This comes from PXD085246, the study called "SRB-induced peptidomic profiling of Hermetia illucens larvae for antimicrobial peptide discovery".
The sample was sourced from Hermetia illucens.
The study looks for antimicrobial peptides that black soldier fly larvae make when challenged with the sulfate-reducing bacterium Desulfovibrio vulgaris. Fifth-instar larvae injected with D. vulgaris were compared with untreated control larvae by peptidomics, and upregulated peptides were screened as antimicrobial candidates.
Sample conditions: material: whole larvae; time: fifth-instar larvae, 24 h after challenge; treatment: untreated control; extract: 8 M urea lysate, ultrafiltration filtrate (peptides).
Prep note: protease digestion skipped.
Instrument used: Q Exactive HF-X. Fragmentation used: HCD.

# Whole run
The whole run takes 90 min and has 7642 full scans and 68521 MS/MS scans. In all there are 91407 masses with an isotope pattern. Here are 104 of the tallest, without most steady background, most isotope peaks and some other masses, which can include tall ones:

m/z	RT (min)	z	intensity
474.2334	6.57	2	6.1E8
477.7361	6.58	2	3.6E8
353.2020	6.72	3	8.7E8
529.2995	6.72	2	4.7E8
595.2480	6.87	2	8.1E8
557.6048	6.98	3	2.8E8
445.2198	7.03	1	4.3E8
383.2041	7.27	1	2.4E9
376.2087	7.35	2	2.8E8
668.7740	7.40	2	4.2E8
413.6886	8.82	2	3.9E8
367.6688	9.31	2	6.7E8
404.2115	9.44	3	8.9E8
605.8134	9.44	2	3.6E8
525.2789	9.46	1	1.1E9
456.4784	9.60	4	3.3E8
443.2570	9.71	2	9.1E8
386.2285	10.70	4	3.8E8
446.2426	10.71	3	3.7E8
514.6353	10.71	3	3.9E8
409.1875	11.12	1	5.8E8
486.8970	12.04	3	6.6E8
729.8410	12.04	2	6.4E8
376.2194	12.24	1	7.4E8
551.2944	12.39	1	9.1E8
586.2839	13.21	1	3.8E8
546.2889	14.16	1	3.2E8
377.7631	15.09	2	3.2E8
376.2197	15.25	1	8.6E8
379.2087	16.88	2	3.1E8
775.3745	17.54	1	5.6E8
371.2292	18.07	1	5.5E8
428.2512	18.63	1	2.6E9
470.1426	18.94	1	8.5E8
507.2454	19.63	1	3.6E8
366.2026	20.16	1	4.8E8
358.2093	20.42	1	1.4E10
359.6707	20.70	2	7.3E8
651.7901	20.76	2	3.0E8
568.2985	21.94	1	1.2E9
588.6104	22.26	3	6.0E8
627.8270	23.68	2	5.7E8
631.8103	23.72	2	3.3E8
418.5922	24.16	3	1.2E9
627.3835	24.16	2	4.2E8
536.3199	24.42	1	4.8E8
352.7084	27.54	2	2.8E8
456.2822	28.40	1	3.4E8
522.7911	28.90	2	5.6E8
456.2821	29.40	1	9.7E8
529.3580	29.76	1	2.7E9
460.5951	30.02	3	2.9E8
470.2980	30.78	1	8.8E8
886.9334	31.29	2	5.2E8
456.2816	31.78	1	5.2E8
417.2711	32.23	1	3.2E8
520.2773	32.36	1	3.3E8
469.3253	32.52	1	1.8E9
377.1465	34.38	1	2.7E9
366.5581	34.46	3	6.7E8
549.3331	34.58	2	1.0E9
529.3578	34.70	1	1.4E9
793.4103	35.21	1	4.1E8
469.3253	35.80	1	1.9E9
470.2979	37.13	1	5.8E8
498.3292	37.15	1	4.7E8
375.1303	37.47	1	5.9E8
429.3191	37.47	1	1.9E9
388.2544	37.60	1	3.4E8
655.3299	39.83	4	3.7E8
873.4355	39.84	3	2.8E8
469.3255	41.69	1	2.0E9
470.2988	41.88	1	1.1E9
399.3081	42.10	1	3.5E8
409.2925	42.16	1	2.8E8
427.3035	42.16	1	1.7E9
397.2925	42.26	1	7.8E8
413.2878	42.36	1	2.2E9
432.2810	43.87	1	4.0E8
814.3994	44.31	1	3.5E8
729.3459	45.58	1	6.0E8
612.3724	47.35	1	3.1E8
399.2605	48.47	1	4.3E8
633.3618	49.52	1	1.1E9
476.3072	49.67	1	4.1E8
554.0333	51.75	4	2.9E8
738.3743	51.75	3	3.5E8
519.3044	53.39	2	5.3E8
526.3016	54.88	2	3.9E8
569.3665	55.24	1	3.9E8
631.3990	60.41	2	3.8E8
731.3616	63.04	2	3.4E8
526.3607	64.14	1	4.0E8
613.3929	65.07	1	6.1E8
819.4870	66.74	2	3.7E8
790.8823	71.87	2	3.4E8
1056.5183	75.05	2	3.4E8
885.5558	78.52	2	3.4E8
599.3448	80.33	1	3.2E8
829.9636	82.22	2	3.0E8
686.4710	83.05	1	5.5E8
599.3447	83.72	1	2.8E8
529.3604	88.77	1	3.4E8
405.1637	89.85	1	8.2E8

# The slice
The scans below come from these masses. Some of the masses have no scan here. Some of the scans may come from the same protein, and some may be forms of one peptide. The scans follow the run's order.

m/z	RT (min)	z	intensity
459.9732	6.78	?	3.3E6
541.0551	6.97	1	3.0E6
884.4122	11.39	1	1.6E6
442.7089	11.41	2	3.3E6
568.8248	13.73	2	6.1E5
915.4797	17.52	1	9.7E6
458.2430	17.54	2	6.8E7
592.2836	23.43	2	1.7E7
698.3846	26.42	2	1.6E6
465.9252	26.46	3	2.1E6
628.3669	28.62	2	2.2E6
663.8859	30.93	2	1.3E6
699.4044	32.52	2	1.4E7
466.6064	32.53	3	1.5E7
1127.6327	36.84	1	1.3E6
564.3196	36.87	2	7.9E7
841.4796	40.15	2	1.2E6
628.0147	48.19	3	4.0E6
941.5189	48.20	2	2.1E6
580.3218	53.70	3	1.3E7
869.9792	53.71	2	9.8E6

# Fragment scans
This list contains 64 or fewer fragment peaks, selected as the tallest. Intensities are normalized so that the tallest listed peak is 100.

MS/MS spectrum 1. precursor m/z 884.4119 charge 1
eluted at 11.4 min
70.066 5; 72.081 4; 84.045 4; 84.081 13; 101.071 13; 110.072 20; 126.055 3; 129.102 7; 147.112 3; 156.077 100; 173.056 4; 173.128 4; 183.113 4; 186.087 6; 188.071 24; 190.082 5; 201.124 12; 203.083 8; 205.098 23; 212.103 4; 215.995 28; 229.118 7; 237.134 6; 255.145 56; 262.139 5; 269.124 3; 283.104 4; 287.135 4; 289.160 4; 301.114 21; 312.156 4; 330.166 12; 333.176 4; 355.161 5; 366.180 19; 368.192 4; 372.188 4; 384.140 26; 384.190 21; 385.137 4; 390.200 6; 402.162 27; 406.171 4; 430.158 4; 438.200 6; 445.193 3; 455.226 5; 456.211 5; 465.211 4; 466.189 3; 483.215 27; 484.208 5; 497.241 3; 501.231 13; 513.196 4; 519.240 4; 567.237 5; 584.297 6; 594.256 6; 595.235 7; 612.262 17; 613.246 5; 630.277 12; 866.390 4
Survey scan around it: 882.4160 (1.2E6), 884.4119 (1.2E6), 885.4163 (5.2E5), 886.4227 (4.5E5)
Annotated peaks: 72.081 is immonium V, 84.045 is immonium E-H2O, 101.071 is immonium Q, 110.072 is immonium H, 156.077 is y1, 173.056 is b2, 173.128 is int TV-CO, 183.113 is int TV-H2O, 186.087 is int GQ, 201.124 is int TV, 229.118 is int VE, 237.134 is y2-H2O, 255.145 is y2, 269.124 is int GQT-H2O, 287.135 is int GQT, 301.114 is b3, 312.156 is int TVE-H2O, 330.166 is int TVE, 366.180 is y3-H2O, 384.190 is y3, 385.137 is b4-NH3, 402.162 is b4, 483.215 is b5-H2O, 484.208 is b5-NH3, 501.231 is b5, 612.262 is b6-H2O, 613.246 is b6-NH3, 630.277 is b6
Rank 1: DGQTVEVH - 0.99
From: Uncharacterized protein (HERILL_LOCUS137, A0A7R8YL45)

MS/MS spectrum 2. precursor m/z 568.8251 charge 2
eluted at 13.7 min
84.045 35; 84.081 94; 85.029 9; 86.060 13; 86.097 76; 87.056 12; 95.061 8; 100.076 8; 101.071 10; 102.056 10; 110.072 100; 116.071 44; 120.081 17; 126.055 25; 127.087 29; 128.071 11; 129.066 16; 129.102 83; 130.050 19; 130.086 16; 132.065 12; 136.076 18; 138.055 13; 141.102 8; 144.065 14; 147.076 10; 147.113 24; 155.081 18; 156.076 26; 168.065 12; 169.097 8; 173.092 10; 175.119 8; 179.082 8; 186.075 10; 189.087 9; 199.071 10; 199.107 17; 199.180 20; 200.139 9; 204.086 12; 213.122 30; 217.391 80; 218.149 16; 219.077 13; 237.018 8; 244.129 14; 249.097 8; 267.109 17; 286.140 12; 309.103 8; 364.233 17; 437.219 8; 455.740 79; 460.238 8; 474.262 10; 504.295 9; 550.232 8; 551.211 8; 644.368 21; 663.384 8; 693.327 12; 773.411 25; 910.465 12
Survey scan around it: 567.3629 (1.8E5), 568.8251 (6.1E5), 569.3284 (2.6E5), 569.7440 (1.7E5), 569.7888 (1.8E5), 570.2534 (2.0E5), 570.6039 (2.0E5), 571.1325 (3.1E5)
Annotated peaks: 84.045 is immonium E-H2O, 84.081 is immonium K-NH3, 86.097 is immonium L/I, 87.056 is immonium N, 102.056 is immonium E, 110.072 is immonium H, 129.102 is y1-H2O, 130.086 is y1-NH3, 147.113 is y1, 199.180 is a2, 200.139 is y2-H2O, 218.149 is y2, 364.233 is b3, 455.740 is y9^2, 474.262 is y5, 644.368 is y7, 663.384 is b6, 773.411 is y8, 910.465 is y9
Rank 1: IIHEAVANAAK - 0.98
From: Uncharacterized protein (HERILL_LOCUS137, A0A7R8YL45)

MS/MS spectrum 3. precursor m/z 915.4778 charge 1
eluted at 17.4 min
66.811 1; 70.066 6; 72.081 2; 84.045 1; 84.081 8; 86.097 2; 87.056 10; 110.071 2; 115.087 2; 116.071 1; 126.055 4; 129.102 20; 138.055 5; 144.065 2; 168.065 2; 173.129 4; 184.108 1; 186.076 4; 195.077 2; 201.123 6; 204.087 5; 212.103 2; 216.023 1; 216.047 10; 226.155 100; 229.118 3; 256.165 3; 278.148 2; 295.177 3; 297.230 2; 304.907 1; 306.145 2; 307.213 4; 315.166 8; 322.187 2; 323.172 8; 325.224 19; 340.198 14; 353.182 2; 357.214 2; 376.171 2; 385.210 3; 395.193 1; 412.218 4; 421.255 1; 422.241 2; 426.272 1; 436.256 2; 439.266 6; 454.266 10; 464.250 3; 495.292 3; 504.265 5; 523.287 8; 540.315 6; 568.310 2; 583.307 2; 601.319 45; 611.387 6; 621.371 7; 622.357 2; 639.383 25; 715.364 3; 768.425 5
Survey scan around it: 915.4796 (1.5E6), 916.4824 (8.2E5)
Annotated peaks: 70.066 is immonium P, 72.081 is immonium V, 84.045 is immonium E-H2O, 84.081 is immonium K-NH3, 86.097 is immonium L/I, 87.056 is immonium N, 173.129 is a2, 201.123 is b2, 315.166 is b3, 325.224 is int PKV, 340.198 is int NPK, 357.214 is int KVE, 376.171 is y3, 395.193 is b4-NH3, 412.218 is b4, 439.266 is int NPKV, 454.266 is int PKVE, 504.265 is y4, 523.287 is b5-NH3, 540.315 is b5, 583.307 is y5-H2O, 601.319 is y5, 611.387 is a6, 621.371 is b6-H2O, 622.357 is b6-NH3, 639.383 is b6, 715.364 is y6, 768.425 is b7
Rank 1: SLNPKVEE - 0.98
From: Uncharacterized protein (HERILL_LOCUS137, A0A7R8YL45)

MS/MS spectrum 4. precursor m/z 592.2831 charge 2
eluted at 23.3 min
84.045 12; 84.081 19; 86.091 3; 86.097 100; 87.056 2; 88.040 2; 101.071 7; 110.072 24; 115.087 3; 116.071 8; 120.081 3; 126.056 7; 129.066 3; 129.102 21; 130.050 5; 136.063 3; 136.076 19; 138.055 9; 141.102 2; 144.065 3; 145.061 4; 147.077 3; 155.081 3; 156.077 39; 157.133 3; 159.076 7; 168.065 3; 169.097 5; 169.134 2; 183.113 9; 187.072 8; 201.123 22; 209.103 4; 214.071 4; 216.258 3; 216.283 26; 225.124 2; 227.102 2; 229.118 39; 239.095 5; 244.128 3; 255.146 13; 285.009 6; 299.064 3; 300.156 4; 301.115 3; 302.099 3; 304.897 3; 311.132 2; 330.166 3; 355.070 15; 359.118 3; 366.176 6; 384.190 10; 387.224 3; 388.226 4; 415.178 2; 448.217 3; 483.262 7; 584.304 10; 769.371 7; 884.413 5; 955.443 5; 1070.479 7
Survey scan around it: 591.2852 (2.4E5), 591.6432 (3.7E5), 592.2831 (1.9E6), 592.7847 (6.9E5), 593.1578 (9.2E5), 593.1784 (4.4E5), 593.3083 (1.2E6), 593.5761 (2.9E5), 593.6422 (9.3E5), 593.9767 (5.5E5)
Relative to scan 1, the neutral mass is about 299.15 Da heavier. Shared peaks include that scan's y1, y2 and y3.
Annotated peaks: 84.045 is immonium E-H2O, 86.097 is immonium L/I, 88.040 is immonium D, 101.071 is immonium Q, 110.072 is immonium H, 156.077 is y1, 159.076 is int DA-CO, 187.072 is int DA, 201.123 is a2, 229.118 is b2, 255.146 is y2, 300.156 is b3, 301.115 is int DGQ, 302.099 is int DAD, 330.166 is int TVE, 359.118 is int DADG, 366.176 is y3-H2O, 384.190 is y3, 415.178 is b4, 483.262 is y4, 584.304 is y5, 884.413 is y8, 955.443 is y9, 1070.479 is y10
Rank 1: IDADGQTVEVH - 0.99
From: Uncharacterized protein (HERILL_LOCUS137, A0A7R8YL45)

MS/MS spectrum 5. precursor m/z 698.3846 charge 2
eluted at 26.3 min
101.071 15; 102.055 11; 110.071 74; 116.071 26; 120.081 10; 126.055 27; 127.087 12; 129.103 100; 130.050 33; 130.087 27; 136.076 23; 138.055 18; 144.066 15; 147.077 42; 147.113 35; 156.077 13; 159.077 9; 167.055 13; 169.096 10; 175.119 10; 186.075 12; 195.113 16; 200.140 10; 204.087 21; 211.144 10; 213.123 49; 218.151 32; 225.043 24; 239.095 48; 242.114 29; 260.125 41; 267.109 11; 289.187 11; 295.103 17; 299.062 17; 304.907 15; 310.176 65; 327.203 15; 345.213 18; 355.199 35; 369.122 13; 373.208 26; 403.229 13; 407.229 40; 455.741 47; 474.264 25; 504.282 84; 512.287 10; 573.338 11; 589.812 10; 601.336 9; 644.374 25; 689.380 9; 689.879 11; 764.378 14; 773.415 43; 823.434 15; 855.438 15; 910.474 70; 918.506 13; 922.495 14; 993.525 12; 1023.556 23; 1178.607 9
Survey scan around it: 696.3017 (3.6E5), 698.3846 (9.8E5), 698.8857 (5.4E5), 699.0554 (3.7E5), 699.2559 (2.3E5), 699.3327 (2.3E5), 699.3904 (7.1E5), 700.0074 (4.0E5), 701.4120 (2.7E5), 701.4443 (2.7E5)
Relative to scan 2, this peptide measures about 259.12 Da heavier. Recurring here: scan 2's y1, y2, y5, y7, y8, y9 and y9^2. Moved by the same mass: that scan's b6 to 922.495 (b9 here).
Annotated peaks: 102.055 is immonium E, 110.071 is immonium H, 129.103 is y1-H2O, 130.087 is y1-NH3, 147.113 is y1, 159.077 is b2, 200.140 is y2-H2O, 218.151 is y2, 242.114 is b3-H2O, 260.125 is b3, 267.109 is int HE, 289.187 is y3, 345.213 is a4, 355.199 is b4-H2O, 373.208 is b4, 403.229 is y4, 455.741 is y9^2, 474.264 is y5, 512.287 is y10^2, 573.338 is y6, 589.812 is b12^2, 644.374 is y7, 689.380 is precursor-H2O^2, 689.879 is precursor-NH3^2, 773.415 is y8, 823.434 is b8, 910.474 is y9, 922.495 is b9, 993.525 is b10, 1023.556 is y10, 1178.607 is b12
Rank 1: TGTIIHEAVANAAK - 0.99
From: Uncharacterized protein (HERILL_LOCUS137, A0A7R8YL45)

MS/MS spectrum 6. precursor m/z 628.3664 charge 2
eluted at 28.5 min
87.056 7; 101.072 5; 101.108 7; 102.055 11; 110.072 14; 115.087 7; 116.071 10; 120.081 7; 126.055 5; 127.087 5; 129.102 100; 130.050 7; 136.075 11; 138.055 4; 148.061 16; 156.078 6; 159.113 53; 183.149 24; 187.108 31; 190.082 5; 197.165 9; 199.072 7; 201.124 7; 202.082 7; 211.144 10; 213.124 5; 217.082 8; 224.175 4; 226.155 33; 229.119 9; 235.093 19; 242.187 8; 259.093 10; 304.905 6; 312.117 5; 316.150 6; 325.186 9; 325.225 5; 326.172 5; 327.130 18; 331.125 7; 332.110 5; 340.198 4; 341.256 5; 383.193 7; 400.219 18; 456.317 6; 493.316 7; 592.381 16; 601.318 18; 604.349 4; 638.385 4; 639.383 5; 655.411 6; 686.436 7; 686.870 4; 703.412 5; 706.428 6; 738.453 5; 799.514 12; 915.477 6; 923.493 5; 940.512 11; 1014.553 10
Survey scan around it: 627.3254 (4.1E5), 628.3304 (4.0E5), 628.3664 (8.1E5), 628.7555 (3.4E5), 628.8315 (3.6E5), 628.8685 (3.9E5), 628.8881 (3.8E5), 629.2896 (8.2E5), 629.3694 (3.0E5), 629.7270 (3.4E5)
Annotated peaks: 87.056 is immonium N, 101.108 is a1, 102.055 is immonium E, 130.050 is y1-H2O, 148.061 is y1, 224.175 is b2-H2O, 242.187 is b2, 259.093 is y2-H2O, 341.256 is b3, 601.318 is y5, 638.385 is b6-NH3, 655.411 is b6, 915.477 is y8, 1014.553 is y9
Rank 1: KIVSLNPKVEE - 0.90
From: Uncharacterized protein (HERILL_LOCUS137, A0A7R8YL45)

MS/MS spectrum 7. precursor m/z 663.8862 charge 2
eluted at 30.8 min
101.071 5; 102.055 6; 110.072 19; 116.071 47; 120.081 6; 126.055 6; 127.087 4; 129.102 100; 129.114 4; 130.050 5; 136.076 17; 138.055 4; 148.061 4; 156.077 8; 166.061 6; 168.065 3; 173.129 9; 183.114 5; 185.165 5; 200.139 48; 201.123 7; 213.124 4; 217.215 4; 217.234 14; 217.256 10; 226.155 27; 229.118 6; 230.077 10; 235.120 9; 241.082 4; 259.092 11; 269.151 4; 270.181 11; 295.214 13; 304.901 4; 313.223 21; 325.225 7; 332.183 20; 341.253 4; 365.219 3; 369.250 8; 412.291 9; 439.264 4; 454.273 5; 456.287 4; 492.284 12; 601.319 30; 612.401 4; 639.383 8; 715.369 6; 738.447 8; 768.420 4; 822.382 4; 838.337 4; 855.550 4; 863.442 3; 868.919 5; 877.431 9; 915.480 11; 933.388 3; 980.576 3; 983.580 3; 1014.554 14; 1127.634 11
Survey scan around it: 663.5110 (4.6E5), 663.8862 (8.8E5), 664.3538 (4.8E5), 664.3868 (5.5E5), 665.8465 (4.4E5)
Relative to scan 6, this peptide measures about 71.04 Da heavier. The peaks in common include that scan's y1, y5, y8 and y9. Shifted by that mass: that scan's b2 to 313.223 (b3 here), b3 to 412.291 (b4 here).
Annotated peaks: 102.055 is immonium E, 130.050 is y1-H2O, 148.061 is y1, 183.114 is b2-NH3, 200.139 is b2, 259.092 is y2-H2O, 295.214 is b3-H2O, 313.223 is b3, 325.225 is int PKV, 341.253 is int KIV, 412.291 is b4, 439.264 is int NPKV, 601.319 is y5, 715.369 is y6, 915.480 is y8, 1014.554 is y9, 1127.634 is y10
Rank 1: AKIVSLNPKVEE - 0.99
From: Uncharacterized protein (HERILL_LOCUS137, A0A7R8YL45)

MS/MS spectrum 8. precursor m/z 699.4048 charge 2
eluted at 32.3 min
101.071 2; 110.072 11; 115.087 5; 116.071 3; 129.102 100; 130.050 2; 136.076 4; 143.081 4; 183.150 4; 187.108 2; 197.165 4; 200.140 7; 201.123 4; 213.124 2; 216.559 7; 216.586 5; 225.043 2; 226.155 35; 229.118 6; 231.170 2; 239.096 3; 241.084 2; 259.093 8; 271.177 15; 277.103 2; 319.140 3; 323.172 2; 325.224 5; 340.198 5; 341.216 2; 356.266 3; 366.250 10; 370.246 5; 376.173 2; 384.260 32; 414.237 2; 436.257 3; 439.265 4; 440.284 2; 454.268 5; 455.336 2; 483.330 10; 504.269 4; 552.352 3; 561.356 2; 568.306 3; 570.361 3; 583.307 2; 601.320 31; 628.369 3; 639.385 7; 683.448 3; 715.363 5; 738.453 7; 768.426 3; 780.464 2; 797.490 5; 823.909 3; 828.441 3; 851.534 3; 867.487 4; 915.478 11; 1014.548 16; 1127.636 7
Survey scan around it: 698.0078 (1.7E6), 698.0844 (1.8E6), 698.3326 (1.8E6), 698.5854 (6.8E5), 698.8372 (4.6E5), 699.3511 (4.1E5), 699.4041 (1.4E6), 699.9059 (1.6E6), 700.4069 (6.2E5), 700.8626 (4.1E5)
Compared with scan 7, the neutral mass is about 71.04 Da heavier. The peaks in common include scan 7's y5, y6, y8, y9 and y10. Shifted by that mass: scan 7's b2 to 271.177 (b3 here), b3 to 384.260 (b4 here), b4 to 483.330 (b5 here).
Annotated peaks: 115.087 is a2, 130.050 is y1-H2O, 143.081 is b2, 187.108 is int VS, 200.140 is int AK, 201.123 is int SL, 226.155 is int PK, 229.118 is int VE, 259.093 is y2-H2O, 271.177 is b3, 277.103 is y2, 325.224 is int PKV, 340.198 is int NPK, 356.266 is a4, 366.250 is b4-H2O, 376.173 is y3, 384.260 is b4, 414.237 is int VSLN, 439.265 is b9-NH3^2, 454.268 is int PKVE, 455.336 is a5, 483.330 is b5, 504.269 is y4, 552.352 is b6-H2O, 561.356 is b11^2, 570.361 is b6, 583.307 is y5-H2O, 601.320 is y5, 628.369 is y11^2, 683.448 is b7, 715.363 is y6, 780.464 is b8-NH3, 797.490 is b8, 828.441 is y7, 915.478 is y8, 1014.548 is y9, 1127.636 is y10
Rank 1: AAKIVSLNPKVEE - 0.99
From: Uncharacterized protein (HERILL_LOCUS137, A0A7R8YL45)

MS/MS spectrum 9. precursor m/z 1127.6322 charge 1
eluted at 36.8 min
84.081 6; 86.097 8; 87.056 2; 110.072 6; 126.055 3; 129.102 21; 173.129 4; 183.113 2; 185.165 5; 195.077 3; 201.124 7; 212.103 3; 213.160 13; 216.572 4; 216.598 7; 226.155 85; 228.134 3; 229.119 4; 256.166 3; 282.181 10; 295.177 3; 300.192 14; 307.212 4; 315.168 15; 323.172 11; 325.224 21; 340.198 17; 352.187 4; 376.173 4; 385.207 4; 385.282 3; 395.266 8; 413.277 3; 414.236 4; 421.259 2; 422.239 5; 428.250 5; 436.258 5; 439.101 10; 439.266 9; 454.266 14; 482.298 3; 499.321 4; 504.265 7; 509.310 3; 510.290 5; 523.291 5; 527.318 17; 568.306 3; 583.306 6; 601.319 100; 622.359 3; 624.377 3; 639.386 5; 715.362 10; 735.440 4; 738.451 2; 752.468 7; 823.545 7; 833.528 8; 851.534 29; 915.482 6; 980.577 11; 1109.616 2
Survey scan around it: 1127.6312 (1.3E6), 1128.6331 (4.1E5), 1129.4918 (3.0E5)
Relative to scan 6, the neutral mass is about 128.09 Da lighter. Shared peaks include scan 6's y5 and y8. Shifted by that mass: scan 6's b3 to 213.160 (b2 here), b6 to 527.318 (b5 here).
Annotated peaks: 84.081 is immonium K-NH3, 86.097 is immonium L/I, 87.056 is immonium N, 173.129 is int SL-CO, 183.113 is int SL-H2O, 185.165 is a2, 201.124 is int SL, 212.103 is int NP, 213.160 is b2, 226.155 is int PK, 228.134 is int LN, 229.119 is int VE, 300.192 is b3, 315.168 is int SLN, 325.224 is int PKV, 340.198 is int NPK, 376.173 is y3, 385.282 is a4, 413.277 is b4, 414.236 is int VSLN, 439.266 is int NPKV, 454.266 is int PKVE, 499.321 is a5, 504.265 is y4, 509.310 is b5-H2O, 510.290 is b5-NH3, 527.318 is b5, 583.306 is y5-H2O, 601.319 is y5, 624.377 is b6, 715.362 is y6, 735.440 is b7-NH3, 752.468 is b7, 823.545 is a8, 833.528 is b8-H2O, 851.534 is b8, 915.482 is y8, 980.577 is b9, 1109.616 is precursor-H2O
Rank 1: IVSLNPKVEE - 0.99
From: Uncharacterized protein (HERILL_LOCUS137, A0A7R8YL45)

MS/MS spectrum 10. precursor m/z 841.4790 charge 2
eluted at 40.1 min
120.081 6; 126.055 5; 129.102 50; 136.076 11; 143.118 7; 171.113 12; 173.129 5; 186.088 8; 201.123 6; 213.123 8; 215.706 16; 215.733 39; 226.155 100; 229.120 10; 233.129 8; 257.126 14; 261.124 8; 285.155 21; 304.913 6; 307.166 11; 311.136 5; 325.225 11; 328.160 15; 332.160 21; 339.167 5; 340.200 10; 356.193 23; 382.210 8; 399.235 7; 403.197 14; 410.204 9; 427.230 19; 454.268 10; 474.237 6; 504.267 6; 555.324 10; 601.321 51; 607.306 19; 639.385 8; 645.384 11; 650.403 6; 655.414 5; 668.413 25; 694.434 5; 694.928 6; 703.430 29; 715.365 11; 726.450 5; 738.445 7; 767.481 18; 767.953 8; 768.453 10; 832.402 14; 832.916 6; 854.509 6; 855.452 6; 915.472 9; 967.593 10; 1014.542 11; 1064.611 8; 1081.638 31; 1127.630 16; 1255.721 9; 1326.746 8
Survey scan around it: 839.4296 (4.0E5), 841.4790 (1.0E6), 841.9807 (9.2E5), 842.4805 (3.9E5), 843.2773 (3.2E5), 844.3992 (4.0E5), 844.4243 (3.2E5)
Relative to scan 8, this peptide measures about 284.15 Da heavier. Shared peaks include that scan's y4, y5, y6, y8, y9 and y10. Shifted by that mass: scan 8's b2 to 427.230 (b5 here), b3 to 555.324 (b6 here), b4 to 668.413 (b7 here), b5 to 767.481 (b8 here), b6 to 854.509 (b9 here).
Annotated peaks: 143.118 is a2, 171.113 is b2, 173.129 is int SL-CO, 186.088 is int AN, 201.123 is int SL, 226.155 is int PK, 229.120 is int VE, 257.126 is int ANA, 285.155 is b3, 325.225 is int PKV, 328.160 is int ANAA, 339.167 is b4-NH3, 340.200 is int NPK, 356.193 is b4, 399.235 is a5, 410.204 is b5-NH3, 427.230 is b5, 454.268 is int PKVE, 504.267 is y4, 555.324 is b6, 601.321 is y5, 645.384 is b13-NH3^2, 650.403 is b7-H2O, 668.413 is b7, 694.434 is b14-H2O^2, 703.430 is b14^2, 715.365 is y6, 767.481 is b8, 767.953 is b15^2, 768.453 is b15^2 M+1, 854.509 is b9, 915.472 is y8, 967.593 is b10, 1014.542 is y9, 1064.611 is b11-NH3, 1081.638 is b11, 1127.630 is y10, 1255.721 is y11, 1326.746 is y12
Rank 1: VANAAKIVSLNPKVEE - 0.99
From: Uncharacterized protein (HERILL_LOCUS137, A0A7R8YL45)

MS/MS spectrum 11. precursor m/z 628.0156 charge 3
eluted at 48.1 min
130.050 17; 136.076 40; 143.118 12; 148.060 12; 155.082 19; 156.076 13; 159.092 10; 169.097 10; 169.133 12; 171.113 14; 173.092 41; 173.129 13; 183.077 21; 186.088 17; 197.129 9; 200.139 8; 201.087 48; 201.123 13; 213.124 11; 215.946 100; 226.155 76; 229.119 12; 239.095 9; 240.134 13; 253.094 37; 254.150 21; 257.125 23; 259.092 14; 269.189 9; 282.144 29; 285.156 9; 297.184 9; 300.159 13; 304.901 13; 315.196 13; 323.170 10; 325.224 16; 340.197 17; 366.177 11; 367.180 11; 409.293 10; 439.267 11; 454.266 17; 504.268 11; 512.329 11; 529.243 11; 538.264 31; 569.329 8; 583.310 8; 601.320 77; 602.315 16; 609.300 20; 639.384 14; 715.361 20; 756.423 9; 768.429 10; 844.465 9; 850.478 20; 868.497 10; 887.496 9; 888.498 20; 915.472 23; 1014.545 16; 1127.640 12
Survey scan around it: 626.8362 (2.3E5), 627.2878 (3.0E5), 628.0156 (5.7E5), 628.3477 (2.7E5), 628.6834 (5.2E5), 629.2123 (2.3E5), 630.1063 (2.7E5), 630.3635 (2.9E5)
Compared with scan 10, this peptide measures about 200.08 Da heavier. Recurring here: scan 10's y4, y5, y6, y8, y9 and y10. Shifted by that mass: scan 10's b7 to 868.497 (b9 here).
Annotated peaks: 130.050 is y1-H2O, 148.060 is y1, 173.092 is a2, 183.077 is b2-H2O, 201.087 is b2, 257.125 is int ANA, 259.092 is y2-H2O, 282.144 is b3-H2O, 285.156 is int VAN, 300.159 is b3, 325.224 is int PKV, 340.197 is int NPK, 439.267 is int NPKV, 454.266 is int PKVE, 504.268 is y4, 538.264 is b6-H2O, 583.310 is y5-H2O, 601.320 is y5, 609.300 is b7-H2O, 715.361 is y6, 756.423 is y14^2, 850.478 is b9-H2O, 868.497 is b9, 915.472 is y8, 1014.545 is y9, 1127.640 is y10
Rank 1: EAVANAAKIVSLNPKVEE - 0.99
From: Uncharacterized protein (HERILL_LOCUS137, A0A7R8YL45)

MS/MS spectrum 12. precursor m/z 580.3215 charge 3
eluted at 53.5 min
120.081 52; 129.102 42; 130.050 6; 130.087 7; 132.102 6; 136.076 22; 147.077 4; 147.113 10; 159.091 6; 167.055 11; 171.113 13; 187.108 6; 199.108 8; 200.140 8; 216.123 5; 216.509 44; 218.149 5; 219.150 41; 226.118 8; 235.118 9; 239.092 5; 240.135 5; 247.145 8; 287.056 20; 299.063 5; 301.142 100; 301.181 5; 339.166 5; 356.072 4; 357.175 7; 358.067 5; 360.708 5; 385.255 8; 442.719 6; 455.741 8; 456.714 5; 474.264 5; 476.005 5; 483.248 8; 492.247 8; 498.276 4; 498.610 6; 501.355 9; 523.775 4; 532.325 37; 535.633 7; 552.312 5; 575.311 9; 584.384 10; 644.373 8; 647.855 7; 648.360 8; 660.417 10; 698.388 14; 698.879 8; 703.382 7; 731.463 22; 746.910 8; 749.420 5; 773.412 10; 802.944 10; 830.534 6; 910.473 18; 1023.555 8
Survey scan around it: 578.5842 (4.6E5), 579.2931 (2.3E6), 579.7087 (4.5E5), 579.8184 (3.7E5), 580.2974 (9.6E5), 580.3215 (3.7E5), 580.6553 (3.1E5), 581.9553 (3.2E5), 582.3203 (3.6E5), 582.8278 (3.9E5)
Against scan 5, the neutral mass is about 343.19 Da heavier. Shared peaks include that scan's y1, y2, y5, y7, y8, y9, y9^2 and y10.
Annotated peaks: 120.081 is immonium F, 129.102 is y1-H2O, 130.087 is y1-NH3, 147.113 is y1, 200.140 is y2-H2O, 218.149 is y2, 219.150 is a2, 247.145 is b2, 357.175 is int PTGT, 455.741 is y9^2, 474.264 is y5, 498.276 is y15^3, 498.610 is y15^3 M+1, 644.373 is y7, 647.855 is y13^2, 648.360 is y13^2 M+1, 698.388 is y14^2, 746.910 is y15^2, 773.412 is y8, 910.473 is y9, 1023.555 is y10
Rank 1: FVPTGTIIHEAVANAAK - 0.99
From: Uncharacterized protein (HERILL_LOCUS137, A0A7R8YL45)

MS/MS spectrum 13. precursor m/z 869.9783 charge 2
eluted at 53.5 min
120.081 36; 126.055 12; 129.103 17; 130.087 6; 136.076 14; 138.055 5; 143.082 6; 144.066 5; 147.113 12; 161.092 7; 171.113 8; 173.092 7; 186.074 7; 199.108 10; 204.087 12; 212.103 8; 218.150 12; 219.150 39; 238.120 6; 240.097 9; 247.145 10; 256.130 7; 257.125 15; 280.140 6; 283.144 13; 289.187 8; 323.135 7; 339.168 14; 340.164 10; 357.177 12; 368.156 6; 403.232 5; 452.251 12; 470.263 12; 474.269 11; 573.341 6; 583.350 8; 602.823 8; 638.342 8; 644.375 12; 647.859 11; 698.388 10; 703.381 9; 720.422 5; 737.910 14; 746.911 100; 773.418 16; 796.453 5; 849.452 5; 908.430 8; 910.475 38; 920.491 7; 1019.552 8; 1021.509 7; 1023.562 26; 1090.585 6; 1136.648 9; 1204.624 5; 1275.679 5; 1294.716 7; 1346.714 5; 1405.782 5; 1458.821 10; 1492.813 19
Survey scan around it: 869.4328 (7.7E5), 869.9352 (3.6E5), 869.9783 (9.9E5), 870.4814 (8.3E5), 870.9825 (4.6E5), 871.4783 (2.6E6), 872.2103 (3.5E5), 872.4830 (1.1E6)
The same neutral mass as scan 12, at another charge and at about the same time. Shared peaks include that scan's y5, y7, y8, y9, y10, y13^2, y14^2 and y15^2.
Annotated peaks: 120.081 is immonium F, 129.103 is y1-H2O, 130.087 is y1-NH3, 143.082 is int AA, 147.113 is y1, 171.113 is int AV, 199.108 is int PT, 218.150 is y2, 219.150 is a2, 238.120 is int PTG-H2O, 247.145 is b2, 256.130 is int PTG, 257.125 is int ANA, 289.187 is y3, 357.177 is int PTGT, 403.232 is y4, 470.263 is int PTGTI, 474.269 is y5, 573.341 is y6, 583.350 is int PTGTII, 644.375 is y7, 647.859 is y13^2, 698.388 is y14^2, 737.910 is y15-H2O^2, 746.911 is y15^2, 773.418 is y8, 796.453 is y16^2, 910.475 is y9, 1023.562 is y10, 1136.648 is y11, 1294.716 is y13, 1492.813 is y15
Rank 1: FVPTGTIIHEAVANAAK - 0.99
From: Uncharacterized protein (HERILL_LOCUS137, A0A7R8YL45)

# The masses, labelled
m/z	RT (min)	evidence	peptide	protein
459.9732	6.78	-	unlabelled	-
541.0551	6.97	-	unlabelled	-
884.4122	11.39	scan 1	DGQTVEVH	Uncharacterized protein (A0A7R8YL45)
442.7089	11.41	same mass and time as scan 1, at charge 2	DGQTVEVH	Uncharacterized protein (A0A7R8YL45)
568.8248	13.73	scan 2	IIHEAVANAAK	Uncharacterized protein (A0A7R8YL45)
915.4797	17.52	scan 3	SLNPKVEE	Uncharacterized protein (A0A7R8YL45)
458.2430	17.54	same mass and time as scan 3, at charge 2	SLNPKVEE	Uncharacterized protein (A0A7R8YL45)
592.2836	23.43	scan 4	IDADGQTVEVH	Uncharacterized protein (A0A7R8YL45)
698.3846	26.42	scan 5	TGTIIHEAVANAAK	Uncharacterized protein (A0A7R8YL45)
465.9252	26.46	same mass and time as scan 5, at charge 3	TGTIIHEAVANAAK	Uncharacterized protein (A0A7R8YL45)
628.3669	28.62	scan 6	KIVSLNPKVEE	Uncharacterized protein (A0A7R8YL45)
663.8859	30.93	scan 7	AKIVSLNPKVEE	Uncharacterized protein (A0A7R8YL45)
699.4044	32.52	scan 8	AAKIVSLNPKVEE	Uncharacterized protein (A0A7R8YL45)
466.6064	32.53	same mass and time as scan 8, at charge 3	AAKIVSLNPKVEE	Uncharacterized protein (A0A7R8YL45)
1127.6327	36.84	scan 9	IVSLNPKVEE	Uncharacterized protein (A0A7R8YL45)
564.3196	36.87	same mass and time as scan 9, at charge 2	IVSLNPKVEE	Uncharacterized protein (A0A7R8YL45)
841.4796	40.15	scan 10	VANAAKIVSLNPKVEE	Uncharacterized protein (A0A7R8YL45)
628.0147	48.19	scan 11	EAVANAAKIVSLNPKVEE	Uncharacterized protein (A0A7R8YL45)
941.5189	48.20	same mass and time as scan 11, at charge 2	EAVANAAKIVSLNPKVEE	Uncharacterized protein (A0A7R8YL45)
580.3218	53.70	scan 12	FVPTGTIIHEAVANAAK	Uncharacterized protein (A0A7R8YL45)
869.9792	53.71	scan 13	FVPTGTIIHEAVANAAK	Uncharacterized protein (A0A7R8YL45)

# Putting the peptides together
- Scans 1, 2, 3, 4, 5, 6, 7, 8, 9, 10, 11, 12 and 13: 12 peptides of Uncharacterized protein (HERILL_LOCUS137, A0A7R8YL45). These scans cover residues 79-89 and 97-123 of its 123 residues.